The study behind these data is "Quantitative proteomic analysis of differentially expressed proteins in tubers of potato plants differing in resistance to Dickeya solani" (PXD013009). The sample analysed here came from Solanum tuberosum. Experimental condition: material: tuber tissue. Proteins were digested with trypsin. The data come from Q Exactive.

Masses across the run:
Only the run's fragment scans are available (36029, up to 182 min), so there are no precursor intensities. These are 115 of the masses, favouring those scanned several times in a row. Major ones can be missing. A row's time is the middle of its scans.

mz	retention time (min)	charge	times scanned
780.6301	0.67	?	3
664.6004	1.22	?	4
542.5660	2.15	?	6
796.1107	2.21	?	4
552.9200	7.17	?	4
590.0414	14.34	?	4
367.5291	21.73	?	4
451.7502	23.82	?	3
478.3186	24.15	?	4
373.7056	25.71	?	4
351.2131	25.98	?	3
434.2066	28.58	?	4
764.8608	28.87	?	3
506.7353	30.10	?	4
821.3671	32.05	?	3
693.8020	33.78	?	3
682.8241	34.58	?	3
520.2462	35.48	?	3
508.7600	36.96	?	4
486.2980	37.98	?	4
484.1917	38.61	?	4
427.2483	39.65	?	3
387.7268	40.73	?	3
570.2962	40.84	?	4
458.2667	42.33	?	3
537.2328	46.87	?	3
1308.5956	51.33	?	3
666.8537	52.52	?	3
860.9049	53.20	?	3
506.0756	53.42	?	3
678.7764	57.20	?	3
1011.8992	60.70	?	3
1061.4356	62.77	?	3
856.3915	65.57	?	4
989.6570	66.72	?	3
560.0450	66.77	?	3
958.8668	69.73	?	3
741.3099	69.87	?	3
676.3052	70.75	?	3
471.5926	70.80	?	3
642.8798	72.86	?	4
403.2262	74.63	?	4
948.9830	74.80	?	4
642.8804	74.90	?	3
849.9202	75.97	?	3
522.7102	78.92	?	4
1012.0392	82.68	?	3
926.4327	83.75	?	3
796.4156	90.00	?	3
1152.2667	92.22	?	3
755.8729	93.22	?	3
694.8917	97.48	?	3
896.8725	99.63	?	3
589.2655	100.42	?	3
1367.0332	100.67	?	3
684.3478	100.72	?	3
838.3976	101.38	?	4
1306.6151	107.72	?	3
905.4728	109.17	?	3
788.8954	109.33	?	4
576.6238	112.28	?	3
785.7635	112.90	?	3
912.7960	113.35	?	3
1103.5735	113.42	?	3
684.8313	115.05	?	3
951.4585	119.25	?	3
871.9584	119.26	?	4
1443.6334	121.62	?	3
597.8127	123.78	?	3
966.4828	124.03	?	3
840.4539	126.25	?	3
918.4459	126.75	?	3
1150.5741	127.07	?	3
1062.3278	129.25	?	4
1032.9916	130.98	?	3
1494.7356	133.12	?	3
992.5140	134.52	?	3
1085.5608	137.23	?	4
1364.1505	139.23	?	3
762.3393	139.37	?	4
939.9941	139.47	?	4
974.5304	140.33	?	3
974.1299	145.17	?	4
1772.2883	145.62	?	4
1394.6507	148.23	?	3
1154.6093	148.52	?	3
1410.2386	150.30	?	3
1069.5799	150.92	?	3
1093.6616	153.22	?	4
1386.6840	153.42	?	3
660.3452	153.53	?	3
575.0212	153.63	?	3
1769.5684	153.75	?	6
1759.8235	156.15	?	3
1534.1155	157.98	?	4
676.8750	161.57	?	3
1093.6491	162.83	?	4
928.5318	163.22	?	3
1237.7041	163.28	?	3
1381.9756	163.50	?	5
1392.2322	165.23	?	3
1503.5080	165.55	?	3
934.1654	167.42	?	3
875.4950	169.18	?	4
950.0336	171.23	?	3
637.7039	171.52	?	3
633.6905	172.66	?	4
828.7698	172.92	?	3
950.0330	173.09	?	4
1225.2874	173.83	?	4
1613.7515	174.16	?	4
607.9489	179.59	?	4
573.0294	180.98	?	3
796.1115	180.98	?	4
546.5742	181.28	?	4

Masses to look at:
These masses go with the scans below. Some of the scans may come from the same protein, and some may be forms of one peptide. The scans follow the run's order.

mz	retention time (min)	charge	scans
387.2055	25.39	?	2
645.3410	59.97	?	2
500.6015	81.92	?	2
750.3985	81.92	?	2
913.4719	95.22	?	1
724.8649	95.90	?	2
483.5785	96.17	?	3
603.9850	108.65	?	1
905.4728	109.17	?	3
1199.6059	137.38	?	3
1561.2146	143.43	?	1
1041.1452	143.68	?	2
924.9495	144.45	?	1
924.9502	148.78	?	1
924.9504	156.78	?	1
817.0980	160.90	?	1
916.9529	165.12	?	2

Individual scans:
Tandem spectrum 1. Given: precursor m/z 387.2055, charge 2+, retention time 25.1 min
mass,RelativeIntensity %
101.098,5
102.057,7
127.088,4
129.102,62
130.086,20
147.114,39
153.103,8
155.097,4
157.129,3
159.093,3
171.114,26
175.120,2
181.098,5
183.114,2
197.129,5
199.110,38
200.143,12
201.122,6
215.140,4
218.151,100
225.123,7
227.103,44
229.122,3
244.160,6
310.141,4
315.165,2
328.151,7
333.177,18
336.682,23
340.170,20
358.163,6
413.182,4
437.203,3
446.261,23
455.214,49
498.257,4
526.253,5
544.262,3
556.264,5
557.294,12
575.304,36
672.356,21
Identified fragments: 147.114 y1 | 218.151 y2 | 333.177 y3 | 446.261 y4 | 575.304 y5 | 672.356 y6 | 336.682 y6^2+ | 199.110 b2 | 328.151 b3 | 556.264 b5 | 129.102 y1-H2O | 130.086 y1-NH3 | 201.122 y2-NH3 | 315.165 y3-H2O | 557.294 y5-H2O | 181.098 b2-H2O | 310.141 b3-H2O | 171.114 a2 | 227.103 int. PE | 358.163 int. ELD | 455.214 int. PELD | 526.253 int. PELDA
Leading candidate: TPELDAK, probability 99%
Protein: Probable inactive patatin-3-Kuras 1 (pat3-k1, Q3YJS9)

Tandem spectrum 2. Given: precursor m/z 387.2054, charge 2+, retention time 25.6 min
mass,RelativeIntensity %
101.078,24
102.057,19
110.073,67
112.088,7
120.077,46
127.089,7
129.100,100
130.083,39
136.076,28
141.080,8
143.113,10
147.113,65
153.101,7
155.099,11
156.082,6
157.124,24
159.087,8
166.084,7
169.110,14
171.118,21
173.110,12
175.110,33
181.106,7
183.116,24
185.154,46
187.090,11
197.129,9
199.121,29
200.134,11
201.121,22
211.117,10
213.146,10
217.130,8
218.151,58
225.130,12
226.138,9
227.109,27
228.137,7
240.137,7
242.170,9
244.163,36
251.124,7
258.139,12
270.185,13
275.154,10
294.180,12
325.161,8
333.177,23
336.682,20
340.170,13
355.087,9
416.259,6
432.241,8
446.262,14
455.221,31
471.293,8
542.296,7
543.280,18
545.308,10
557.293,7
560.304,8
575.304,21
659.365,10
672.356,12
Same precursor as scan 1. Recurring here: scan 1's y1, y2, y3, y4, y5, y6 and y6^2+.
Identified fragments: 147.113 y1 | 218.151 y2 | 333.177 y3 | 446.262 y4 | 575.304 y5 | 672.356 y6 | 336.682 y6^2+ | 201.121 y2-NH3 | 557.293 y5-H2O
Leading candidate: TPELDAK, probability 99%
Protein: Probable inactive patatin-3-Kuras 1 (pat3-k1, Q3YJS9)

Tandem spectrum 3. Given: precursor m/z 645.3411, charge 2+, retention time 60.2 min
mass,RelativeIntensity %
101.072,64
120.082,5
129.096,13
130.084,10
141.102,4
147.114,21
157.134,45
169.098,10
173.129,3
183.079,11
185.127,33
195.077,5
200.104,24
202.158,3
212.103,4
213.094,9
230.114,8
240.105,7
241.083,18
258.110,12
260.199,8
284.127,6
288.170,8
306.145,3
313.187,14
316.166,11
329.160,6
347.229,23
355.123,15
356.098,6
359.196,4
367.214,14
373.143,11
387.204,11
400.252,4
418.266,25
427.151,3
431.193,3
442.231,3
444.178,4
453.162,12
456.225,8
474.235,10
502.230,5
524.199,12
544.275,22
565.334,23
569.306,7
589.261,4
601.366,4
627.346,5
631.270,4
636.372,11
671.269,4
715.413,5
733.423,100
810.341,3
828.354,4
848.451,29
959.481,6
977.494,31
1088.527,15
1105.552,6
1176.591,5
Identified fragments: 147.114 y1 | 260.199 y2 | 347.229 y3 | 418.266 y4 | 565.334 y5 | 636.372 y6 | 733.423 y7 | 367.214 y7^2+ | 848.451 y8 | 977.494 y9 | 1105.552 y10 | 1176.591 y11 | 185.127 b2 | 313.187 b3 | 442.231 b4 | 130.084 y1-NH3 | 400.252 y4-H2O | 715.413 y7-H2O | 959.481 y9-H2O | 1088.527 y10-NH3 | 544.275 y10-H2O^2+ | 157.134 a2 | 141.102 int. PA-CO | 169.098 int. PA | 200.104 int. AQ | 230.114 int. QE-CO | 258.110 int. QE | 306.145 int. FAS | 316.166 int. PAF | 387.204 int. PAFA | 431.193 int. DPAF | 474.235 int. PAFAS | 101.072 imm(Q) | 120.082 imm(F)
Leading candidate: LAQEDPAFASIK, probability 99%
Protein: Probable inactive patatin-3-Kuras 1 (pat3-k1, Q3YJS9)

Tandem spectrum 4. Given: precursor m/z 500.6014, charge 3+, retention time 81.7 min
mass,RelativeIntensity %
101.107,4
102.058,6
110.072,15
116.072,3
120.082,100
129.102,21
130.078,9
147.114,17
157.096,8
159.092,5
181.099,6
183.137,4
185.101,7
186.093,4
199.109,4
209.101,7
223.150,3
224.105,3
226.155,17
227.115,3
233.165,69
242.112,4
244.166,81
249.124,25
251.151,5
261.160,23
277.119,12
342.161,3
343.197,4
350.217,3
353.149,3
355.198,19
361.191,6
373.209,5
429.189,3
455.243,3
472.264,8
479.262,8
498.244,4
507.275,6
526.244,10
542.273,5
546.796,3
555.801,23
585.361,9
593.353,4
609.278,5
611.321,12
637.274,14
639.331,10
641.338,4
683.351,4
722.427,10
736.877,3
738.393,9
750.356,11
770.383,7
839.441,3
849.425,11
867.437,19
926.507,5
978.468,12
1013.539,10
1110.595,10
Identified fragments: 147.114 y1 | 244.166 y2 | 373.209 y3 | 585.361 y5 | 722.427 y6 | 926.507 y8 | 1013.539 y9 | 507.275 y9^2+ | 1110.595 y10 | 555.801 y10^2+ | 261.160 b2 | 129.102 y1-H2O | 226.155 y2-H2O | 355.198 y3-H2O | 546.796 y10-H2O^2+ | 611.321 y11-H2O^2+ | 233.165 a2 | 224.105 int. PSG-H2O | 242.112 int. PSG | 249.124 int. FE-CO | 251.151 int. HL | 277.119 int. FE | 350.217 int. HLV | 429.189 int. SGFH | 455.243 int. GFHL | 479.262 int. HLVE | 526.244 int. PSGFH | 101.107 imm(K) | 110.072 imm(H) | 120.082 imm(F)
Leading candidate: IFEPSGFHLVEPK, probability 99%
Protein: Probable inactive patatin-3-Kuras 1 (pat3-k1, Q3YJS9)

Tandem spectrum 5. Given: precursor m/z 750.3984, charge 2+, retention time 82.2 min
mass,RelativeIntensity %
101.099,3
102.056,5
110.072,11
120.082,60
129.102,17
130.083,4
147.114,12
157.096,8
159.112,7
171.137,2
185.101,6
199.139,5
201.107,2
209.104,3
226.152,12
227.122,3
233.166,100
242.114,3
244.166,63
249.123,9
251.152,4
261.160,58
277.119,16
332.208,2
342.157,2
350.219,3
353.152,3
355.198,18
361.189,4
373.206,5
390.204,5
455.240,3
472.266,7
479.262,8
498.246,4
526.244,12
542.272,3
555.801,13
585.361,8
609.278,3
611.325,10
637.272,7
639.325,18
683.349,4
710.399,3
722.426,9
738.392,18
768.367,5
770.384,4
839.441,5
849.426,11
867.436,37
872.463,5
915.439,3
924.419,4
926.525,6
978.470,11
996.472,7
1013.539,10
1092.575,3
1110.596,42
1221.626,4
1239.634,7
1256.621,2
Same neutral mass as scan 4, at another charge. The peaks in common include scan 4's y2, y3, y5, y6, y8, y9, y10 and y10^2+.
Identified fragments: 147.114 y1 | 244.166 y2 | 373.206 y3 | 585.361 y5 | 722.426 y6 | 926.525 y8 | 1013.539 y9 | 1110.596 y10 | 555.801 y10^2+ | 1239.634 y11 | 261.160 b2 | 390.204 b3 | 915.439 b8 | 1256.621 b11 | 129.102 y1-H2O | 355.198 y3-H2O | 455.240 y8-NH3^2+ | 1092.575 y10-H2O | 1221.626 y11-H2O | 611.325 y11-H2O^2+ | 233.166 a2 | 242.114 int. PSG | 249.123 int. FE-CO | 251.152 int. HL | 277.119 int. FE | 342.157 int. GFH | 350.219 int. HLV | 479.262 int. HLVE | 526.244 int. PSGFH | 639.325 int. PSGFHL | 102.056 imm(E) | 110.072 imm(H) | 120.082 imm(F)
Leading candidate: IFEPSGFHLVEPK, probability 99%
Protein: Probable inactive patatin-3-Kuras 1 (pat3-k1, Q3YJS9)

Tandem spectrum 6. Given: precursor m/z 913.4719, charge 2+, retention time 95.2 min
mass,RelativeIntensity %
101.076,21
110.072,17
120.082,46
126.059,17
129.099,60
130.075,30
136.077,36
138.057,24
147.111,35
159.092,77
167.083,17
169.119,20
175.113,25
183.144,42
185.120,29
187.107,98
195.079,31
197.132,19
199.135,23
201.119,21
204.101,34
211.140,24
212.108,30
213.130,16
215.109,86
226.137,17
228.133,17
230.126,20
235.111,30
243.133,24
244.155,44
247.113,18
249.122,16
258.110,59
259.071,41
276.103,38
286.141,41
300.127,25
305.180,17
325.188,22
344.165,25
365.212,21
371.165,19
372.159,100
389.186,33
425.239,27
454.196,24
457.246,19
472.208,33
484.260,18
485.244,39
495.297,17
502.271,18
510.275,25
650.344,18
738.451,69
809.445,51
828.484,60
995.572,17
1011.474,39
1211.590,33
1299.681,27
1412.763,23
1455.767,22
Identified fragments: 147.111 y1 | 365.212 y3 | 1011.474 y10 | 1211.590 y12 | 276.103 b2 | 389.186 b3 | 502.271 b4 | 259.071 b2-NH3 | 325.188 b3-CH4SO | 372.159 b3-NH3 | 484.260 b4-H2O | 485.244 b4-NH3 | 120.082 imm(F)
Leading candidate: QM[+15.9949]LLLSLGTGTNSEFAK, probability 90%
Protein: Probable inactive patatin-3-Kuras 1 (pat3-k1, Q3YJS9)

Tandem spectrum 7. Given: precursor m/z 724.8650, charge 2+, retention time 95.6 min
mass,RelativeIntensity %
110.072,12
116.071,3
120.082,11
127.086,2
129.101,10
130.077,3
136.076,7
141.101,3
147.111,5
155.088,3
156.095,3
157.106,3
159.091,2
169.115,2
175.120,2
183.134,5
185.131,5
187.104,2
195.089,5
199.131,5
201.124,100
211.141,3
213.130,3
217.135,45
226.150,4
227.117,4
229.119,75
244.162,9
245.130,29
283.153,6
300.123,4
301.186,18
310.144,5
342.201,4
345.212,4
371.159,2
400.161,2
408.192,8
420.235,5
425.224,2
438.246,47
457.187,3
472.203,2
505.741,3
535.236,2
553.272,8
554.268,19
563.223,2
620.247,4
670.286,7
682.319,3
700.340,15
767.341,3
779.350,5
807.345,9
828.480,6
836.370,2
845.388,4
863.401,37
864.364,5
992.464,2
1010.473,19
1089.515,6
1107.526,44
Identified fragments: 147.111 y1 | 244.162 y2 | 301.186 y3 | 438.246 y4 | 553.272 y5 | 700.340 y6 | 863.401 y7 | 1010.473 y8 | 505.741 y8^2+ | 1107.526 y9 | 554.268 y9^2+ | 229.119 b2 | 342.201 b3 | 129.101 y1-H2O | 420.235 y4-H2O | 845.388 y7-H2O | 992.464 y8-H2O | 1089.515 y9-H2O | 201.124 a2 | 195.089 int. HG | 217.135 int. PF-CO | 245.130 int. PF | 400.161 int. FDH | 408.192 int. PFY | 563.223 int. YFDH | 670.286 int. PFYFD | 807.345 int. PFYFDH | 110.072 imm(H) | 120.082 imm(F) | 136.076 imm(Y)
Leading candidate: DIIPFYFDHGPK, probability 99%
Protein: Probable inactive patatin-3-Kuras 1 (pat3-k1, Q3YJS9)

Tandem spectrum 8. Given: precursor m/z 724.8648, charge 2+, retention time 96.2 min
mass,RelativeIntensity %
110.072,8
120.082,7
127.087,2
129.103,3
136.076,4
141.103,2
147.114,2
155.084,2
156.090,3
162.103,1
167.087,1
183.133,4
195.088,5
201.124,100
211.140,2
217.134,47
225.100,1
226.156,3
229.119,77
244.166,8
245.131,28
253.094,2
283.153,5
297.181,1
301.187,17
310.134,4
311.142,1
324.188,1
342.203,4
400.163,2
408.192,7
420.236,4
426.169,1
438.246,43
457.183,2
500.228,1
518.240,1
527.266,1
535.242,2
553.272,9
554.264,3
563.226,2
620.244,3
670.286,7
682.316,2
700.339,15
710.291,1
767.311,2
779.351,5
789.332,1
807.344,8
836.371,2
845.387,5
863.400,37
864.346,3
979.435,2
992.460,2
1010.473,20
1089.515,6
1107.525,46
Same precursor as scan 7. Shared peaks include that scan's y3, y4, y5, y6, y7, y8, y9 and y9^2+.
Identified fragments: 147.114 y1 | 244.166 y2 | 301.187 y3 | 438.246 y4 | 553.272 y5 | 700.339 y6 | 863.400 y7 | 1010.473 y8 | 1107.525 y9 | 554.264 y9^2+ | 229.119 b2 | 342.203 b3 | 129.103 y1-H2O | 226.156 y2-H2O | 420.236 y4-H2O | 845.387 y7-H2O | 992.460 y8-H2O | 1089.515 y9-H2O | 324.188 b3-H2O | 201.124 a2 | 195.088 int. HG | 217.134 int. PF-CO | 225.100 int. DH-CO | 245.131 int. PF | 253.094 int. DH | 400.163 int. FDH | 408.192 int. PFY | 426.169 int. YFD | 457.183 int. FDHG | 563.226 int. YFDH | 670.286 int. PFYFD | 807.344 int. PFYFDH | 110.072 imm(H) | 120.082 imm(F) | 136.076 imm(Y)
Leading candidate: DIIPFYFDHGPK, probability 99%
Protein: Probable inactive patatin-3-Kuras 1 (pat3-k1, Q3YJS9)

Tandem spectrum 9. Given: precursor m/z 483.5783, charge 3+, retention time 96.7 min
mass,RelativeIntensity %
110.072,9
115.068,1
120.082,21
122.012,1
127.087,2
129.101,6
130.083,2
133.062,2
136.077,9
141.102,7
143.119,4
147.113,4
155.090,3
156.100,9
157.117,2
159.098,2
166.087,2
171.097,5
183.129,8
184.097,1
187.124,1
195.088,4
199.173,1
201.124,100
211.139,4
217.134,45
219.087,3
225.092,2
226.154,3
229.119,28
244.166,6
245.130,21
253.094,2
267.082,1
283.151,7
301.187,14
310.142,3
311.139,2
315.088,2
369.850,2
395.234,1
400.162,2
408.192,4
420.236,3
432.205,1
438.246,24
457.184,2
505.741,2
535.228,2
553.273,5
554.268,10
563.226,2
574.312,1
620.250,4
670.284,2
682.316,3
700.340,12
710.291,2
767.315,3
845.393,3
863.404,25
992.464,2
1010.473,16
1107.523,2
Same neutral mass as scan 8, in a different charge state. Shared peaks include that scan's y3, y4, y5, y6, y7, y8, y9 and y9^2+.
Identified fragments: 147.113 y1 | 244.166 y2 | 301.187 y3 | 438.246 y4 | 553.273 y5 | 700.340 y6 | 863.404 y7 | 432.205 y7^2+ | 1010.473 y8 | 505.741 y8^2+ | 1107.523 y9 | 554.268 y9^2+ | 369.850 y9^3+ | 229.119 b2 | 129.101 y1-H2O | 226.154 y2-H2O | 420.236 y4-H2O | 845.393 y7-H2O | 992.464 y8-H2O | 201.124 a2 | 195.088 int. HG | 217.134 int. PF-CO | 245.130 int. PF | 253.094 int. DH | 311.139 int. FY | 400.162 int. FDH | 408.192 int. PFY | 457.184 int. FDHG | 563.226 int. YFDH | 670.284 int. PFYFD | 110.072 imm(H) | 120.082 imm(F) | 136.077 imm(Y)
Leading candidate: DIIPFYFDHGPK, probability 99%
Protein: Probable inactive patatin-3-Kuras 1 (pat3-k1, Q3YJS9)

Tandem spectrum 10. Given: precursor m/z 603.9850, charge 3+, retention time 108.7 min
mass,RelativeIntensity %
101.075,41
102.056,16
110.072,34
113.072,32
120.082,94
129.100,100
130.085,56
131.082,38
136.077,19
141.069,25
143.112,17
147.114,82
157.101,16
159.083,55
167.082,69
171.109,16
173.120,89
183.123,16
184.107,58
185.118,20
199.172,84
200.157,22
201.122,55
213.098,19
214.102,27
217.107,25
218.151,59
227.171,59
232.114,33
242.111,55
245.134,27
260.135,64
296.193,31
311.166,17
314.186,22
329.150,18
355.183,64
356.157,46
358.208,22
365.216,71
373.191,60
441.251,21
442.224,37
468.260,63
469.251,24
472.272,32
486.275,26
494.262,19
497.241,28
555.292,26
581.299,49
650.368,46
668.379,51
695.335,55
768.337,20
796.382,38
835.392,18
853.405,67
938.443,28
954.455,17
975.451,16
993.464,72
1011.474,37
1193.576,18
Compared with scan 6, the neutral mass is about 16.00 Da lighter. Shared peaks include that scan's y1, y3 and y10. Shifted by that mass: scan 6's b3 to 373.191, b4 to 486.275.
Identified fragments: 147.114 y1 | 218.151 y2 | 365.216 y3 | 494.262 y4 | 581.299 y5 | 695.335 y6 | 796.382 y7 | 853.405 y8 | 954.455 y9 | 1011.474 y10 | 373.191 b3 | 486.275 b4 | 130.085 y1-NH3 | 201.122 y2-NH3 | 835.392 y8-H2O | 993.464 y10-H2O | 497.241 y10-H2O^2+ | 1193.576 y12-H2O | 355.183 b3-H2O | 468.260 b4-H2O | 469.251 b4-NH3 | 668.379 b6-H2O | 232.114 a2 | 245.134 int. ML | 102.056 imm(E) | 120.082 imm(F)
Leading candidate: QMLLLSLGTGTNSEFAK, probability 99%
Protein: Probable inactive patatin-3-Kuras 1 (pat3-k1, Q3YJS9)

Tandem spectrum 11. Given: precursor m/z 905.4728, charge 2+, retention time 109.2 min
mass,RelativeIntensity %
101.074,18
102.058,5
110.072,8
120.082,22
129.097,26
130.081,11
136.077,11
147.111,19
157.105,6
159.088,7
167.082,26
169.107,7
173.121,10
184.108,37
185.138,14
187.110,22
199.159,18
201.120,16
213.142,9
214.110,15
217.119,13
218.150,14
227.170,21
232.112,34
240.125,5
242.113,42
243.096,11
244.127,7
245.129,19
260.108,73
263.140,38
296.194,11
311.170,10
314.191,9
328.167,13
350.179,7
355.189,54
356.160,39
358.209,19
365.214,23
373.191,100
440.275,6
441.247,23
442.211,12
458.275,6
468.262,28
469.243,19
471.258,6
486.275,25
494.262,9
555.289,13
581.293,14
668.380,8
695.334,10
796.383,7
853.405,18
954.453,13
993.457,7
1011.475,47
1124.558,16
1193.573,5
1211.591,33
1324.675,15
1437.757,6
The same neutral mass as scan 10, at another charge. The peaks in common include that scan's y3, y4, y5, y6, y7, y8, y9 and y10.
Identified fragments: 147.111 y1 | 218.150 y2 | 365.214 y3 | 494.262 y4 | 581.293 y5 | 695.334 y6 | 796.383 y7 | 853.405 y8 | 954.453 y9 | 1011.475 y10 | 1124.558 y11 | 1211.591 y12 | 1324.675 y13 | 1437.757 y14 | 260.108 b2 | 373.191 b3 | 486.275 b4 | 993.457 y10-H2O | 1193.573 y12-H2O | 356.160 b3-NH3 | 468.262 b4-H2O | 469.243 b4-NH3 | 668.380 b6-H2O | 232.112 a2 | 120.082 imm(F)
Leading candidate: QMLLLSLGTGTNSEFAK, probability 99%
Protein: Probable inactive patatin-3-Kuras 1 (pat3-k1, Q3YJS9)

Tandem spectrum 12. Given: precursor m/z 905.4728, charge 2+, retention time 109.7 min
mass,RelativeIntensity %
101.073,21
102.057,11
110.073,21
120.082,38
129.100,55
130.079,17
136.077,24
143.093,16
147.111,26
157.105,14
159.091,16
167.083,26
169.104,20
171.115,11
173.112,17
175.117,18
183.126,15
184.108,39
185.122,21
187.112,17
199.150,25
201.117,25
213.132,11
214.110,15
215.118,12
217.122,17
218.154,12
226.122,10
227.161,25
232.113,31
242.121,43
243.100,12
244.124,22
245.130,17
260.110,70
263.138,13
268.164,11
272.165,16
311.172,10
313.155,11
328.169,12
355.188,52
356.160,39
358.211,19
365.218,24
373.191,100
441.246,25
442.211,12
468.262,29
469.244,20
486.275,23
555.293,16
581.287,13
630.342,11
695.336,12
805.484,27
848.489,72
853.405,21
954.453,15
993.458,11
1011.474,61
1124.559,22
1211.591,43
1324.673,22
The same precursor as scan 11. Shared peaks include that scan's y5, y6, y8, y9, y10, y11, y12 and y13.
Identified fragments: 147.111 y1 | 365.218 y3 | 581.287 y5 | 695.336 y6 | 853.405 y8 | 954.453 y9 | 1011.474 y10 | 1124.559 y11 | 1211.591 y12 | 1324.673 y13 | 260.110 b2 | 373.191 b3 | 486.275 b4 | 993.458 y10-H2O | 356.160 b3-NH3 | 468.262 b4-H2O | 469.244 b4-NH3 | 232.113 a2 | 171.115 int. LG | 245.130 int. ML | 120.082 imm(F)
Leading candidate: QMLLLSLGTGTNSEFAK, probability 99%
Protein: Probable inactive patatin-3-Kuras 1 (pat3-k1, Q3YJS9)

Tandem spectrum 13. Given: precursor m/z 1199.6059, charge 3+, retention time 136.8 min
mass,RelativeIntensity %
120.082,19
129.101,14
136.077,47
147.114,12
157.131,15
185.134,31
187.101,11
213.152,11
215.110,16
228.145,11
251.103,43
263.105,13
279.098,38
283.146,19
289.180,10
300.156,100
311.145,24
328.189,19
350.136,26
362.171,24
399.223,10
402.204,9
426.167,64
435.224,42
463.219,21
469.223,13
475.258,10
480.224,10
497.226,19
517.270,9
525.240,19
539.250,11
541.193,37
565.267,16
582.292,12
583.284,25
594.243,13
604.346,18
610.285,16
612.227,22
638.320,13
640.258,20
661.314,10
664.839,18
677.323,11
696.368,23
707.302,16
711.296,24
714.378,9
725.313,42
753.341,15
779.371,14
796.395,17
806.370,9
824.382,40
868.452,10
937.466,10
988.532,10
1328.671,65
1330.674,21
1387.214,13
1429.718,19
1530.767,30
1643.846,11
Identified fragments: 147.114 y1 | 604.346 y6 | 988.532 y9 | 1328.671 y12 | 664.839 y12^2+ | 1429.718 y13 | 1530.767 y14 | 1643.846 y15 | 1330.674 y27^2+ | 1387.214 y28^2+ | 300.156 b3 | 463.219 b4 | 610.285 b5 | 725.313 b6 | 824.382 b7 | 937.466 b8 | 129.101 y1-H2O | 707.302 b6-H2O | 806.370 b7-H2O | 157.131 a2 | 435.224 a4 | 582.292 a5 | 251.103 int. DY-CO | 279.098 int. DY | 328.189 int. DVI | 350.136 int. ADY | 362.171 int. FDV | 426.167 int. DYF | 475.258 int. FDVI | 541.193 int. DYFD | 120.082 imm(F) | 136.077 imm(Y)
Leading candidate: LADYFDVIGGTGTGGLLTAMITTPNENNRPFAAAK, probability 90%
Protein: Probable inactive patatin-3-Kuras 1 (pat3-k1, Q3YJS9)

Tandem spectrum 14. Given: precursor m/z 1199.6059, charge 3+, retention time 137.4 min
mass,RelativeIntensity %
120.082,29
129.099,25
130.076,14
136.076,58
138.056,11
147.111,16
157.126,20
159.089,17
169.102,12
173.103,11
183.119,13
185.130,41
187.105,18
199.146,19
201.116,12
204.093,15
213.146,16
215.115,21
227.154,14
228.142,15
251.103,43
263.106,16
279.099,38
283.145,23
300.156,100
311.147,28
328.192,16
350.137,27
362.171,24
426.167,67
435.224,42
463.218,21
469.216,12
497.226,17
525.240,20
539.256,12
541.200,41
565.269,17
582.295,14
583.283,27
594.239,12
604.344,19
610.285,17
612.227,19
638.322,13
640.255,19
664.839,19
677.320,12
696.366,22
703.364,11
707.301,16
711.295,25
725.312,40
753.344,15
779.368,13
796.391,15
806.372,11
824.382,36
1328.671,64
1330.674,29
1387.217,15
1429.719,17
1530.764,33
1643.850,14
Same precursor as scan 13. Shared peaks include that scan's y6, y12, y12^2+, y13, y14, y15, y27^2+ and y28^2+.
Identified fragments: 147.111 y1 | 604.344 y6 | 1328.671 y12 | 664.839 y12^2+ | 1429.719 y13 | 1530.764 y14 | 1643.850 y15 | 1330.674 y27^2+ | 1387.217 y28^2+ | 185.130 b2 | 300.156 b3 | 463.218 b4 | 610.285 b5 | 725.312 b6 | 824.382 b7 | 707.301 b6-H2O | 806.372 b7-H2O | 435.224 a4 | 582.295 a5 | 796.391 a7 | 362.171 int. FDV | 426.167 int. DYF | 120.082 imm(F) | 136.076 imm(Y)
Leading candidate: LADYFDVIGGTGTGGLLTAMITTPNENNRPFAAAK, probability 90%
Protein: Probable inactive patatin-3-Kuras 1 (pat3-k1, Q3YJS9)

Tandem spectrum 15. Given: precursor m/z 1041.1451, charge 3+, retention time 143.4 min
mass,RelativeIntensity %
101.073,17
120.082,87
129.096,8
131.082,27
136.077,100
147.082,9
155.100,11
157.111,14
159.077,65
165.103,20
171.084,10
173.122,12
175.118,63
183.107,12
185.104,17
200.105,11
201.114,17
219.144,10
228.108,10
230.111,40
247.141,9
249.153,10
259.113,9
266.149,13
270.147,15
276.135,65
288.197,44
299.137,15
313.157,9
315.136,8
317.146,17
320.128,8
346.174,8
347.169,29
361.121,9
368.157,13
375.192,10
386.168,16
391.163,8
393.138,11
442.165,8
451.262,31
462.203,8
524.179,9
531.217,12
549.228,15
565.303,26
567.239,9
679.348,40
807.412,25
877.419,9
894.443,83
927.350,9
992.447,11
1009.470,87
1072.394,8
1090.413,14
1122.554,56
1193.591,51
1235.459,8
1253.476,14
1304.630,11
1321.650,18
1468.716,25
Identified fragments: 175.118 y1 | 288.197 y2 | 451.262 y3 | 565.303 y4 | 679.348 y5 | 807.412 y6 | 894.443 y7 | 1009.470 y8 | 1122.554 y9 | 1193.591 y10 | 1321.650 y11 | 1468.716 y12 | 159.077 b2 | 230.111 b3 | 317.146 b4 | 567.239 b6 | 927.350 b9 | 1090.413 b10 | 1253.476 b11 | 877.419 y7-NH3 | 992.447 y8-NH3 | 1304.630 y11-NH3 | 299.137 b4-H2O | 386.168 b5-H2O | 549.228 b6-H2O | 1072.394 b10-H2O | 1235.459 b11-H2O | 131.082 a2 | 200.105 int. QA | 276.135 int. FQ | 347.169 int. FQA | 393.138 int. NDY | 524.179 int. YMND | 120.082 imm(F) | 136.077 imm(Y)
Leading candidate: SAASSYMNDYYLSTVFQALDSQNNYLR, probability 99%
Protein: Probable inactive patatin-3-Kuras 1 (pat3-k1, Q3YJS9)

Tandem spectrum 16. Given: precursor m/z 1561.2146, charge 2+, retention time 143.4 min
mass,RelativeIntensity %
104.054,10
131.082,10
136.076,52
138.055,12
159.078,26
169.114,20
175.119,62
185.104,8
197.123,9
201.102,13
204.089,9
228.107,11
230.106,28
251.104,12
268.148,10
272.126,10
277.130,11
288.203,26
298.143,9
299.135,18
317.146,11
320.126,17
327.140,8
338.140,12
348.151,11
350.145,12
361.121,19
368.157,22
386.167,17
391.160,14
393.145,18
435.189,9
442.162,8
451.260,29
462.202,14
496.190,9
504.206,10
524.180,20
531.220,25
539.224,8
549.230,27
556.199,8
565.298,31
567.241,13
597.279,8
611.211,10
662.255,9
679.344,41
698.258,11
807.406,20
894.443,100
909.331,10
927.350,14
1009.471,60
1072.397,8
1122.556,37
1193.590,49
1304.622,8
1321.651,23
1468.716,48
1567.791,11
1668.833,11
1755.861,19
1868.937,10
The same neutral mass as scan 15, in a different charge state and at about the same time. Shared peaks include scan 15's y5, y6, y7, y8, y9, y10, y11 and y12.
Identified fragments: 175.119 y1 | 288.203 y2 | 679.344 y5 | 807.406 y6 | 894.443 y7 | 1009.471 y8 | 1122.556 y9 | 1193.590 y10 | 1321.651 y11 | 1468.716 y12 | 1567.791 y13 | 1668.833 y14 | 1755.861 y15 | 1868.937 y16 | 159.078 b2 | 317.146 b4 | 567.241 b6 | 927.350 b9 | 1304.622 y11-NH3 | 299.135 b4-H2O | 386.167 b5-H2O | 549.230 b6-H2O | 909.331 b9-H2O | 1072.397 b10-H2O | 131.082 a2 | 251.104 int. SY | 442.162 int. DYY | 496.190 int. SYMN | 524.180 int. YMND | 556.199 int. NDYY | 104.054 imm(M) | 136.076 imm(Y)
Leading candidate: SAASSYMNDYYLSTVFQALDSQNNYLR, probability 99%
Protein: Probable inactive patatin-3-Kuras 1 (pat3-k1, Q3YJS9)

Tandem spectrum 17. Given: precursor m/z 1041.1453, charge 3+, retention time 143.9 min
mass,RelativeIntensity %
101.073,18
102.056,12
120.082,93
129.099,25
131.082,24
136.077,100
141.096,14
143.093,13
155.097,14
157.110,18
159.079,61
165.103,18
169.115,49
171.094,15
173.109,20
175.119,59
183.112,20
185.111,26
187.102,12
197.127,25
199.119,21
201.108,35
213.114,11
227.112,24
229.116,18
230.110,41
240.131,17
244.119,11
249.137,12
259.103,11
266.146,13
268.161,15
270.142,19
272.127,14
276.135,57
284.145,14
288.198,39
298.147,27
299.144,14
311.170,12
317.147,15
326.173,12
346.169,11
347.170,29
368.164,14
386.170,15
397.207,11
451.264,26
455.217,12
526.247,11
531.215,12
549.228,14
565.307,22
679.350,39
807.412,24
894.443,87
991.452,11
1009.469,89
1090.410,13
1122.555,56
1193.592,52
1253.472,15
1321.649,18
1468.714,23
Same neutral mass as scan 16, in a different charge state. Shared peaks include that scan's y5, y6, y7, y8, y9, y10, y11 and y12.
Identified fragments: 175.119 y1 | 288.198 y2 | 451.264 y3 | 565.307 y4 | 679.350 y5 | 807.412 y6 | 894.443 y7 | 1009.469 y8 | 1122.555 y9 | 1193.592 y10 | 1321.649 y11 | 1468.714 y12 | 159.079 b2 | 230.110 b3 | 317.147 b4 | 1090.410 b10 | 1253.472 b11 | 157.110 y1-H2O | 991.452 y8-H2O | 386.170 b5-H2O | 549.228 b6-H2O | 131.082 a2 | 229.116 int. LD | 276.135 int. FQ | 347.170 int. FQA | 120.082 imm(F) | 136.077 imm(Y)
Leading candidate: SAASSYMNDYYLSTVFQALDSQNNYLR, probability 99%
Protein: Probable inactive patatin-3-Kuras 1 (pat3-k1, Q3YJS9)

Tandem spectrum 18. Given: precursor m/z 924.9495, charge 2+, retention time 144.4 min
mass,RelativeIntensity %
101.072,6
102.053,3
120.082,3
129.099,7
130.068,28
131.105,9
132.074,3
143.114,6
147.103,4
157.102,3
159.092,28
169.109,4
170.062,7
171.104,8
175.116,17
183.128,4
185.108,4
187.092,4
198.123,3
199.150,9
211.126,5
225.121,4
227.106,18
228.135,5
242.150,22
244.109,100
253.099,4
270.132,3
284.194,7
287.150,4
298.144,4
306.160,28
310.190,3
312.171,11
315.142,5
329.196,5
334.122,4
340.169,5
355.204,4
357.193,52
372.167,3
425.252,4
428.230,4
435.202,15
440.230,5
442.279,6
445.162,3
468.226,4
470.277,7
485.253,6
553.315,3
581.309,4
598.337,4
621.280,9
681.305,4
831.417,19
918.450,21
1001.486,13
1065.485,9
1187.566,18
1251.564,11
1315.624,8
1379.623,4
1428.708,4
Identified fragments: 175.116 y1 | 306.160 y2 | 435.202 y3 | 621.280 y4 | 831.417 y6 | 918.450 y7 | 1065.485 y8 | 1251.564 y9 | 1379.623 y10 | 244.109 b2 | 357.193 b3 | 470.277 b4 | 598.337 b5 | 1001.486 y8-CH4SO | 1187.566 y9-CH4SO | 1315.624 y10-CH4SO | 681.305 y10-H2O^2+ | 1428.708 y11-CH4SO | 581.309 b5-NH3 | 329.196 a3 | 442.279 a4 | 242.150 int. LQ | 287.150 int. QW-CO | 315.142 int. QW | 334.122 int. WM[+15.9949] | 428.230 int. LQW | 101.072 imm(Q) | 102.053 imm(E) | 159.092 imm(W)
Leading candidate: WGILQWM[+15.9949]SPLWEMR, probability 50% or WGILQWM[+15.9949]SPIWEMR, probability 50%
Protein: Probable inactive patatin-3-Kuras 1 (pat3-k1, Q3YJS9)

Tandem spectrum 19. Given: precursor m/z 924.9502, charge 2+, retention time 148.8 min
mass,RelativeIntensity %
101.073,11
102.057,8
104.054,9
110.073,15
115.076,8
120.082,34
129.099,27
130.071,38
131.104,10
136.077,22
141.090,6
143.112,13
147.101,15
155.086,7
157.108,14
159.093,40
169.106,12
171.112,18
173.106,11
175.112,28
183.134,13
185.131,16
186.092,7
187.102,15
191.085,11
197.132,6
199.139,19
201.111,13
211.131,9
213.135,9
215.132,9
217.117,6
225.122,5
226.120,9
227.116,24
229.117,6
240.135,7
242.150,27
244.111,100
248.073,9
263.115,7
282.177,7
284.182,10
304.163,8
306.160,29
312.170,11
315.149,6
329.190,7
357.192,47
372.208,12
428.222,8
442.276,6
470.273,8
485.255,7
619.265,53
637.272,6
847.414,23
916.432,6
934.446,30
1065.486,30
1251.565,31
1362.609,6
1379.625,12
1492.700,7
Identified fragments: 637.272 y4 | 847.414 y6 | 934.446 y7 | 1065.486 y8 | 1251.565 y9 | 1379.625 y10 | 1492.700 y11 | 244.111 b2 | 357.192 b3 | 470.273 b4 | 157.108 y1-H2O | 619.265 y4-H2O | 1362.609 y10-NH3 | 916.432 parent-NH3^2+ | 104.054 imm(M) | 159.093 imm(W)
Leading candidate: WGILQWMSPLWEM[+15.9949]R, probability 45% or WGILQWMSPIWEM[+15.9949]R, probability 45% or WGILQWMSPLW[+15.9949]EMR, probability 10%
Protein: Probable inactive patatin-3-Kuras 1 (pat3-k1, Q3YJS9)

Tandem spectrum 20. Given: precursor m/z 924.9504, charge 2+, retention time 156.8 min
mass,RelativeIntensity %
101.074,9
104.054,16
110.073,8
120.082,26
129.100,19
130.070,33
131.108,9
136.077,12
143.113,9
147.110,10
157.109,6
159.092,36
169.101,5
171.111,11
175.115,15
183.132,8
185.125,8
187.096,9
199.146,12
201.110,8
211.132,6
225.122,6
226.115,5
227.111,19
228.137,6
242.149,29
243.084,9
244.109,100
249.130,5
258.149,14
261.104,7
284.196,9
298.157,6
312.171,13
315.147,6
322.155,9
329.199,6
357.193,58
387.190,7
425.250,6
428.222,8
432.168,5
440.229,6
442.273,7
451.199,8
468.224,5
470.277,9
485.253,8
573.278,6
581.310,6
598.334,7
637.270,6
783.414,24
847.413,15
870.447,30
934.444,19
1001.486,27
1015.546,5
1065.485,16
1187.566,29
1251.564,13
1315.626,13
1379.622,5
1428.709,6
Identified fragments: 322.155 y2 | 451.199 y3 | 637.270 y4 | 847.413 y6 | 934.444 y7 | 1065.485 y8 | 1251.564 y9 | 1379.622 y10 | 244.109 b2 | 357.193 b3 | 470.277 b4 | 598.334 b5 | 157.109 y1-H2O | 573.278 y4-CH4SO | 783.414 y6-CH4SO | 870.447 y7-CH4SO | 1001.486 y8-CH4SO | 1187.566 y9-CH4SO | 1315.626 y10-CH4SO | 1428.709 y11-CH4SO | 581.310 b5-NH3 | 329.199 a3 | 284.196 int. GIL | 104.054 imm(M) | 159.092 imm(W)
Leading candidate: WGILQWMSPLWEM[+15.9949]R, probability 50% or WGILQWMSPIWEM[+15.9949]R, probability 50%
Protein: Probable inactive patatin-3-Kuras 1 (pat3-k1, Q3YJS9)

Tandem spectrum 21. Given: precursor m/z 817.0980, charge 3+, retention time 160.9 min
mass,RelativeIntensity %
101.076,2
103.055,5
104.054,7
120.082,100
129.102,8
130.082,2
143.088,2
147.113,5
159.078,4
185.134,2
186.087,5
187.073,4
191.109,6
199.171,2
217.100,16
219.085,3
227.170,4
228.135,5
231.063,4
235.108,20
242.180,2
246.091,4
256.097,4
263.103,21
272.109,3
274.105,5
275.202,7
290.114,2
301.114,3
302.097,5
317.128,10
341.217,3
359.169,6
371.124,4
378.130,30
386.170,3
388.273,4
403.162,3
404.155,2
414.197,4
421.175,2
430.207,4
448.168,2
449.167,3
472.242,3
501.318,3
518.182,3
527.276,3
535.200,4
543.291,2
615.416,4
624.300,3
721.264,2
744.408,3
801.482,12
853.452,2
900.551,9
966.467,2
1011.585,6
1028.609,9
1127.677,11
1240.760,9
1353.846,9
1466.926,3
Identified fragments: 147.113 y1 | 615.416 y5 | 801.482 y7 | 900.551 y8 | 1028.609 y9 | 1127.677 y10 | 1240.760 y11 | 1353.846 y12 | 1466.926 y13 | 263.103 b2 | 378.130 b3 | 449.167 b4 | 129.102 y1-H2O | 1011.585 y9-NH3 | 235.108 a2 | 421.175 a4 | 159.078 int. AS | 186.087 int. AN | 187.073 int. DA | 228.135 int. VQ | 231.063 int. DD | 246.091 int. NM | 274.105 int. DAS | 290.114 int. ASM | 301.114 int. GEN | 302.097 int. DDA | 317.128 int. MAN | 341.217 int. LVQ | 414.197 int. QVGE | 448.168 int. MANM | 104.054 imm(M) | 120.082 imm(F)
Leading candidate: FDDASMANMILLVQVGENLLKK, probability 99%
Protein: a variant or close relative of Probable inactive patatin-3-Kuras 1 (pat3-k1, Q3YJS9)

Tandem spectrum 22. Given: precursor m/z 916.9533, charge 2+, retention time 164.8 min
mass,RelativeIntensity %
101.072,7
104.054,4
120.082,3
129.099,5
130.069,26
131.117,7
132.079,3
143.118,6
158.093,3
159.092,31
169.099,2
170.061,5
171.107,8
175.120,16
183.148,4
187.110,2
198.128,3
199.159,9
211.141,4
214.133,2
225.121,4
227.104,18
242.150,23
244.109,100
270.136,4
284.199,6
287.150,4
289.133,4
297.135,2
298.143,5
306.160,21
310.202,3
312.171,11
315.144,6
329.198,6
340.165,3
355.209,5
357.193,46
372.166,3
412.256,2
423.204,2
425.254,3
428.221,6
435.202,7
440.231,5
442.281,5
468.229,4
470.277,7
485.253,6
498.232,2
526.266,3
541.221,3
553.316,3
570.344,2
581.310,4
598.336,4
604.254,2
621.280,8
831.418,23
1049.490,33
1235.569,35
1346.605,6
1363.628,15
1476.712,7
Identified fragments: 175.120 y1 | 306.160 y2 | 435.202 y3 | 621.280 y4 | 831.418 y6 | 1049.490 y8 | 1235.569 y9 | 1363.628 y10 | 1476.712 y11 | 244.109 b2 | 357.193 b3 | 470.277 b4 | 598.336 b5 | 158.093 y1-NH3 | 289.133 y2-NH3 | 604.254 y4-NH3 | 1346.605 y10-NH3 | 581.310 b5-NH3 | 329.198 a3 | 442.281 a4 | 242.150 int. LQ | 284.199 int. GIL | 287.150 int. QW-CO | 315.144 int. QW | 412.256 int. GILQ | 526.266 int. PLWE | 101.072 imm(Q) | 104.054 imm(M) | 159.092 imm(W)
Leading candidate: WGILQWMSPLWEMR, probability 50% or WGILQWMSPIWEMR, probability 50%
Protein: Probable inactive patatin-3-Kuras 1 (pat3-k1, Q3YJS9)

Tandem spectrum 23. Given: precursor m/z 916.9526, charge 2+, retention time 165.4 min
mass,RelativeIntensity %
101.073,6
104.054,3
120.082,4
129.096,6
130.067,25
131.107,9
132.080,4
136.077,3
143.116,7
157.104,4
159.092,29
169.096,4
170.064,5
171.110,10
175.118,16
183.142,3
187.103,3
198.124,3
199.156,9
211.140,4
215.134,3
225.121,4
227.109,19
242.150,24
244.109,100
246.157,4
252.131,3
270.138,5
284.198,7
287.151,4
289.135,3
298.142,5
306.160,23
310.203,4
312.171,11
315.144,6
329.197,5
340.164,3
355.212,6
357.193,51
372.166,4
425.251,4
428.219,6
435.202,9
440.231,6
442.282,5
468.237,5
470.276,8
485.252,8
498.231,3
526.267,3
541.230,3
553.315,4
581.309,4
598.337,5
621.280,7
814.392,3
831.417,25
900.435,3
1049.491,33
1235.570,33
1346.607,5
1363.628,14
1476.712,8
Identified fragments: 175.118 y1 | 306.160 y2 | 435.202 y3 | 621.280 y4 | 831.417 y6 | 1049.491 y8 | 1235.570 y9 | 1363.628 y10 | 1476.712 y11 | 244.109 b2 | 357.193 b3 | 470.276 b4 | 598.337 b5 | 289.135 y2-NH3 | 814.392 y6-NH3 | 900.435 y7-H2O | 1346.607 y10-NH3 | 581.309 b5-NH3 | 329.197 a3 | 442.282 a4 | 242.150 int. LQ | 284.198 int. GIL | 287.151 int. QW-CO | 315.144 int. QW | 526.267 int. PLWE | 104.054 imm(M) | 159.092 imm(W)
Leading candidate: WGILQWMSPLWEMR, probability 50% or WGILQWMSPIWEMR, probability 50%
Protein: Probable inactive patatin-3-Kuras 1 (pat3-k1, Q3YJS9)

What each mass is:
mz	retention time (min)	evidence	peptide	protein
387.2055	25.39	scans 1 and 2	TPELDAK	pat3-k1
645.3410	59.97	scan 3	LAQEDPAFASIK	pat3-k1
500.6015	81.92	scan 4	IFEPSGFHLVEPK	pat3-k1
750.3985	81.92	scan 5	IFEPSGFHLVEPK	pat3-k1
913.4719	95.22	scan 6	QM[+15.9949]LLLSLGTGTNSEFAK	pat3-k1
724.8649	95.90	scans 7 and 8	DIIPFYFDHGPK	pat3-k1
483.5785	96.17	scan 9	DIIPFYFDHGPK	pat3-k1
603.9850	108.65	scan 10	QMLLLSLGTGTNSEFAK	pat3-k1
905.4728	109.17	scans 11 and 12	QMLLLSLGTGTNSEFAK	pat3-k1
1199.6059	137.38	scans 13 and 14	LADYFDVIGGTGTGGLLTAMITTPNENNRPFAAAK	pat3-k1
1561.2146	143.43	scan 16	SAASSYMNDYYLSTVFQALDSQNNYLR	pat3-k1
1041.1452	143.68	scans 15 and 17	SAASSYMNDYYLSTVFQALDSQNNYLR	pat3-k1
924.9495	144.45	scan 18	WGILQWM[+15.9949]SPLWEMR (I or L uncertain)	pat3-k1
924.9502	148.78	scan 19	WGILQWMSPLWEM[+15.9949]R (site uncertain)	pat3-k1
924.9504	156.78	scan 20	WGILQWMSPLWEM[+15.9949]R (I or L uncertain)	pat3-k1
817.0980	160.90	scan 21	FDDASMANMILLVQVGENLLKK	a variant or close relative of pat3-k1
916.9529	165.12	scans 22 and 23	WGILQWMSPLWEMR (I or L uncertain)	pat3-k1

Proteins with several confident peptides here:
- Scans 1, 2, 3, 4, 5, 6, 7, 8, 9, 10, 11, 12, 13, 14, 15, 16, 17, 18, 19, 20, 21, 22 and 23: 9 peptides of Probable inactive patatin-3-Kuras 1 (pat3-k1, Q3YJS9) or of its close relatives.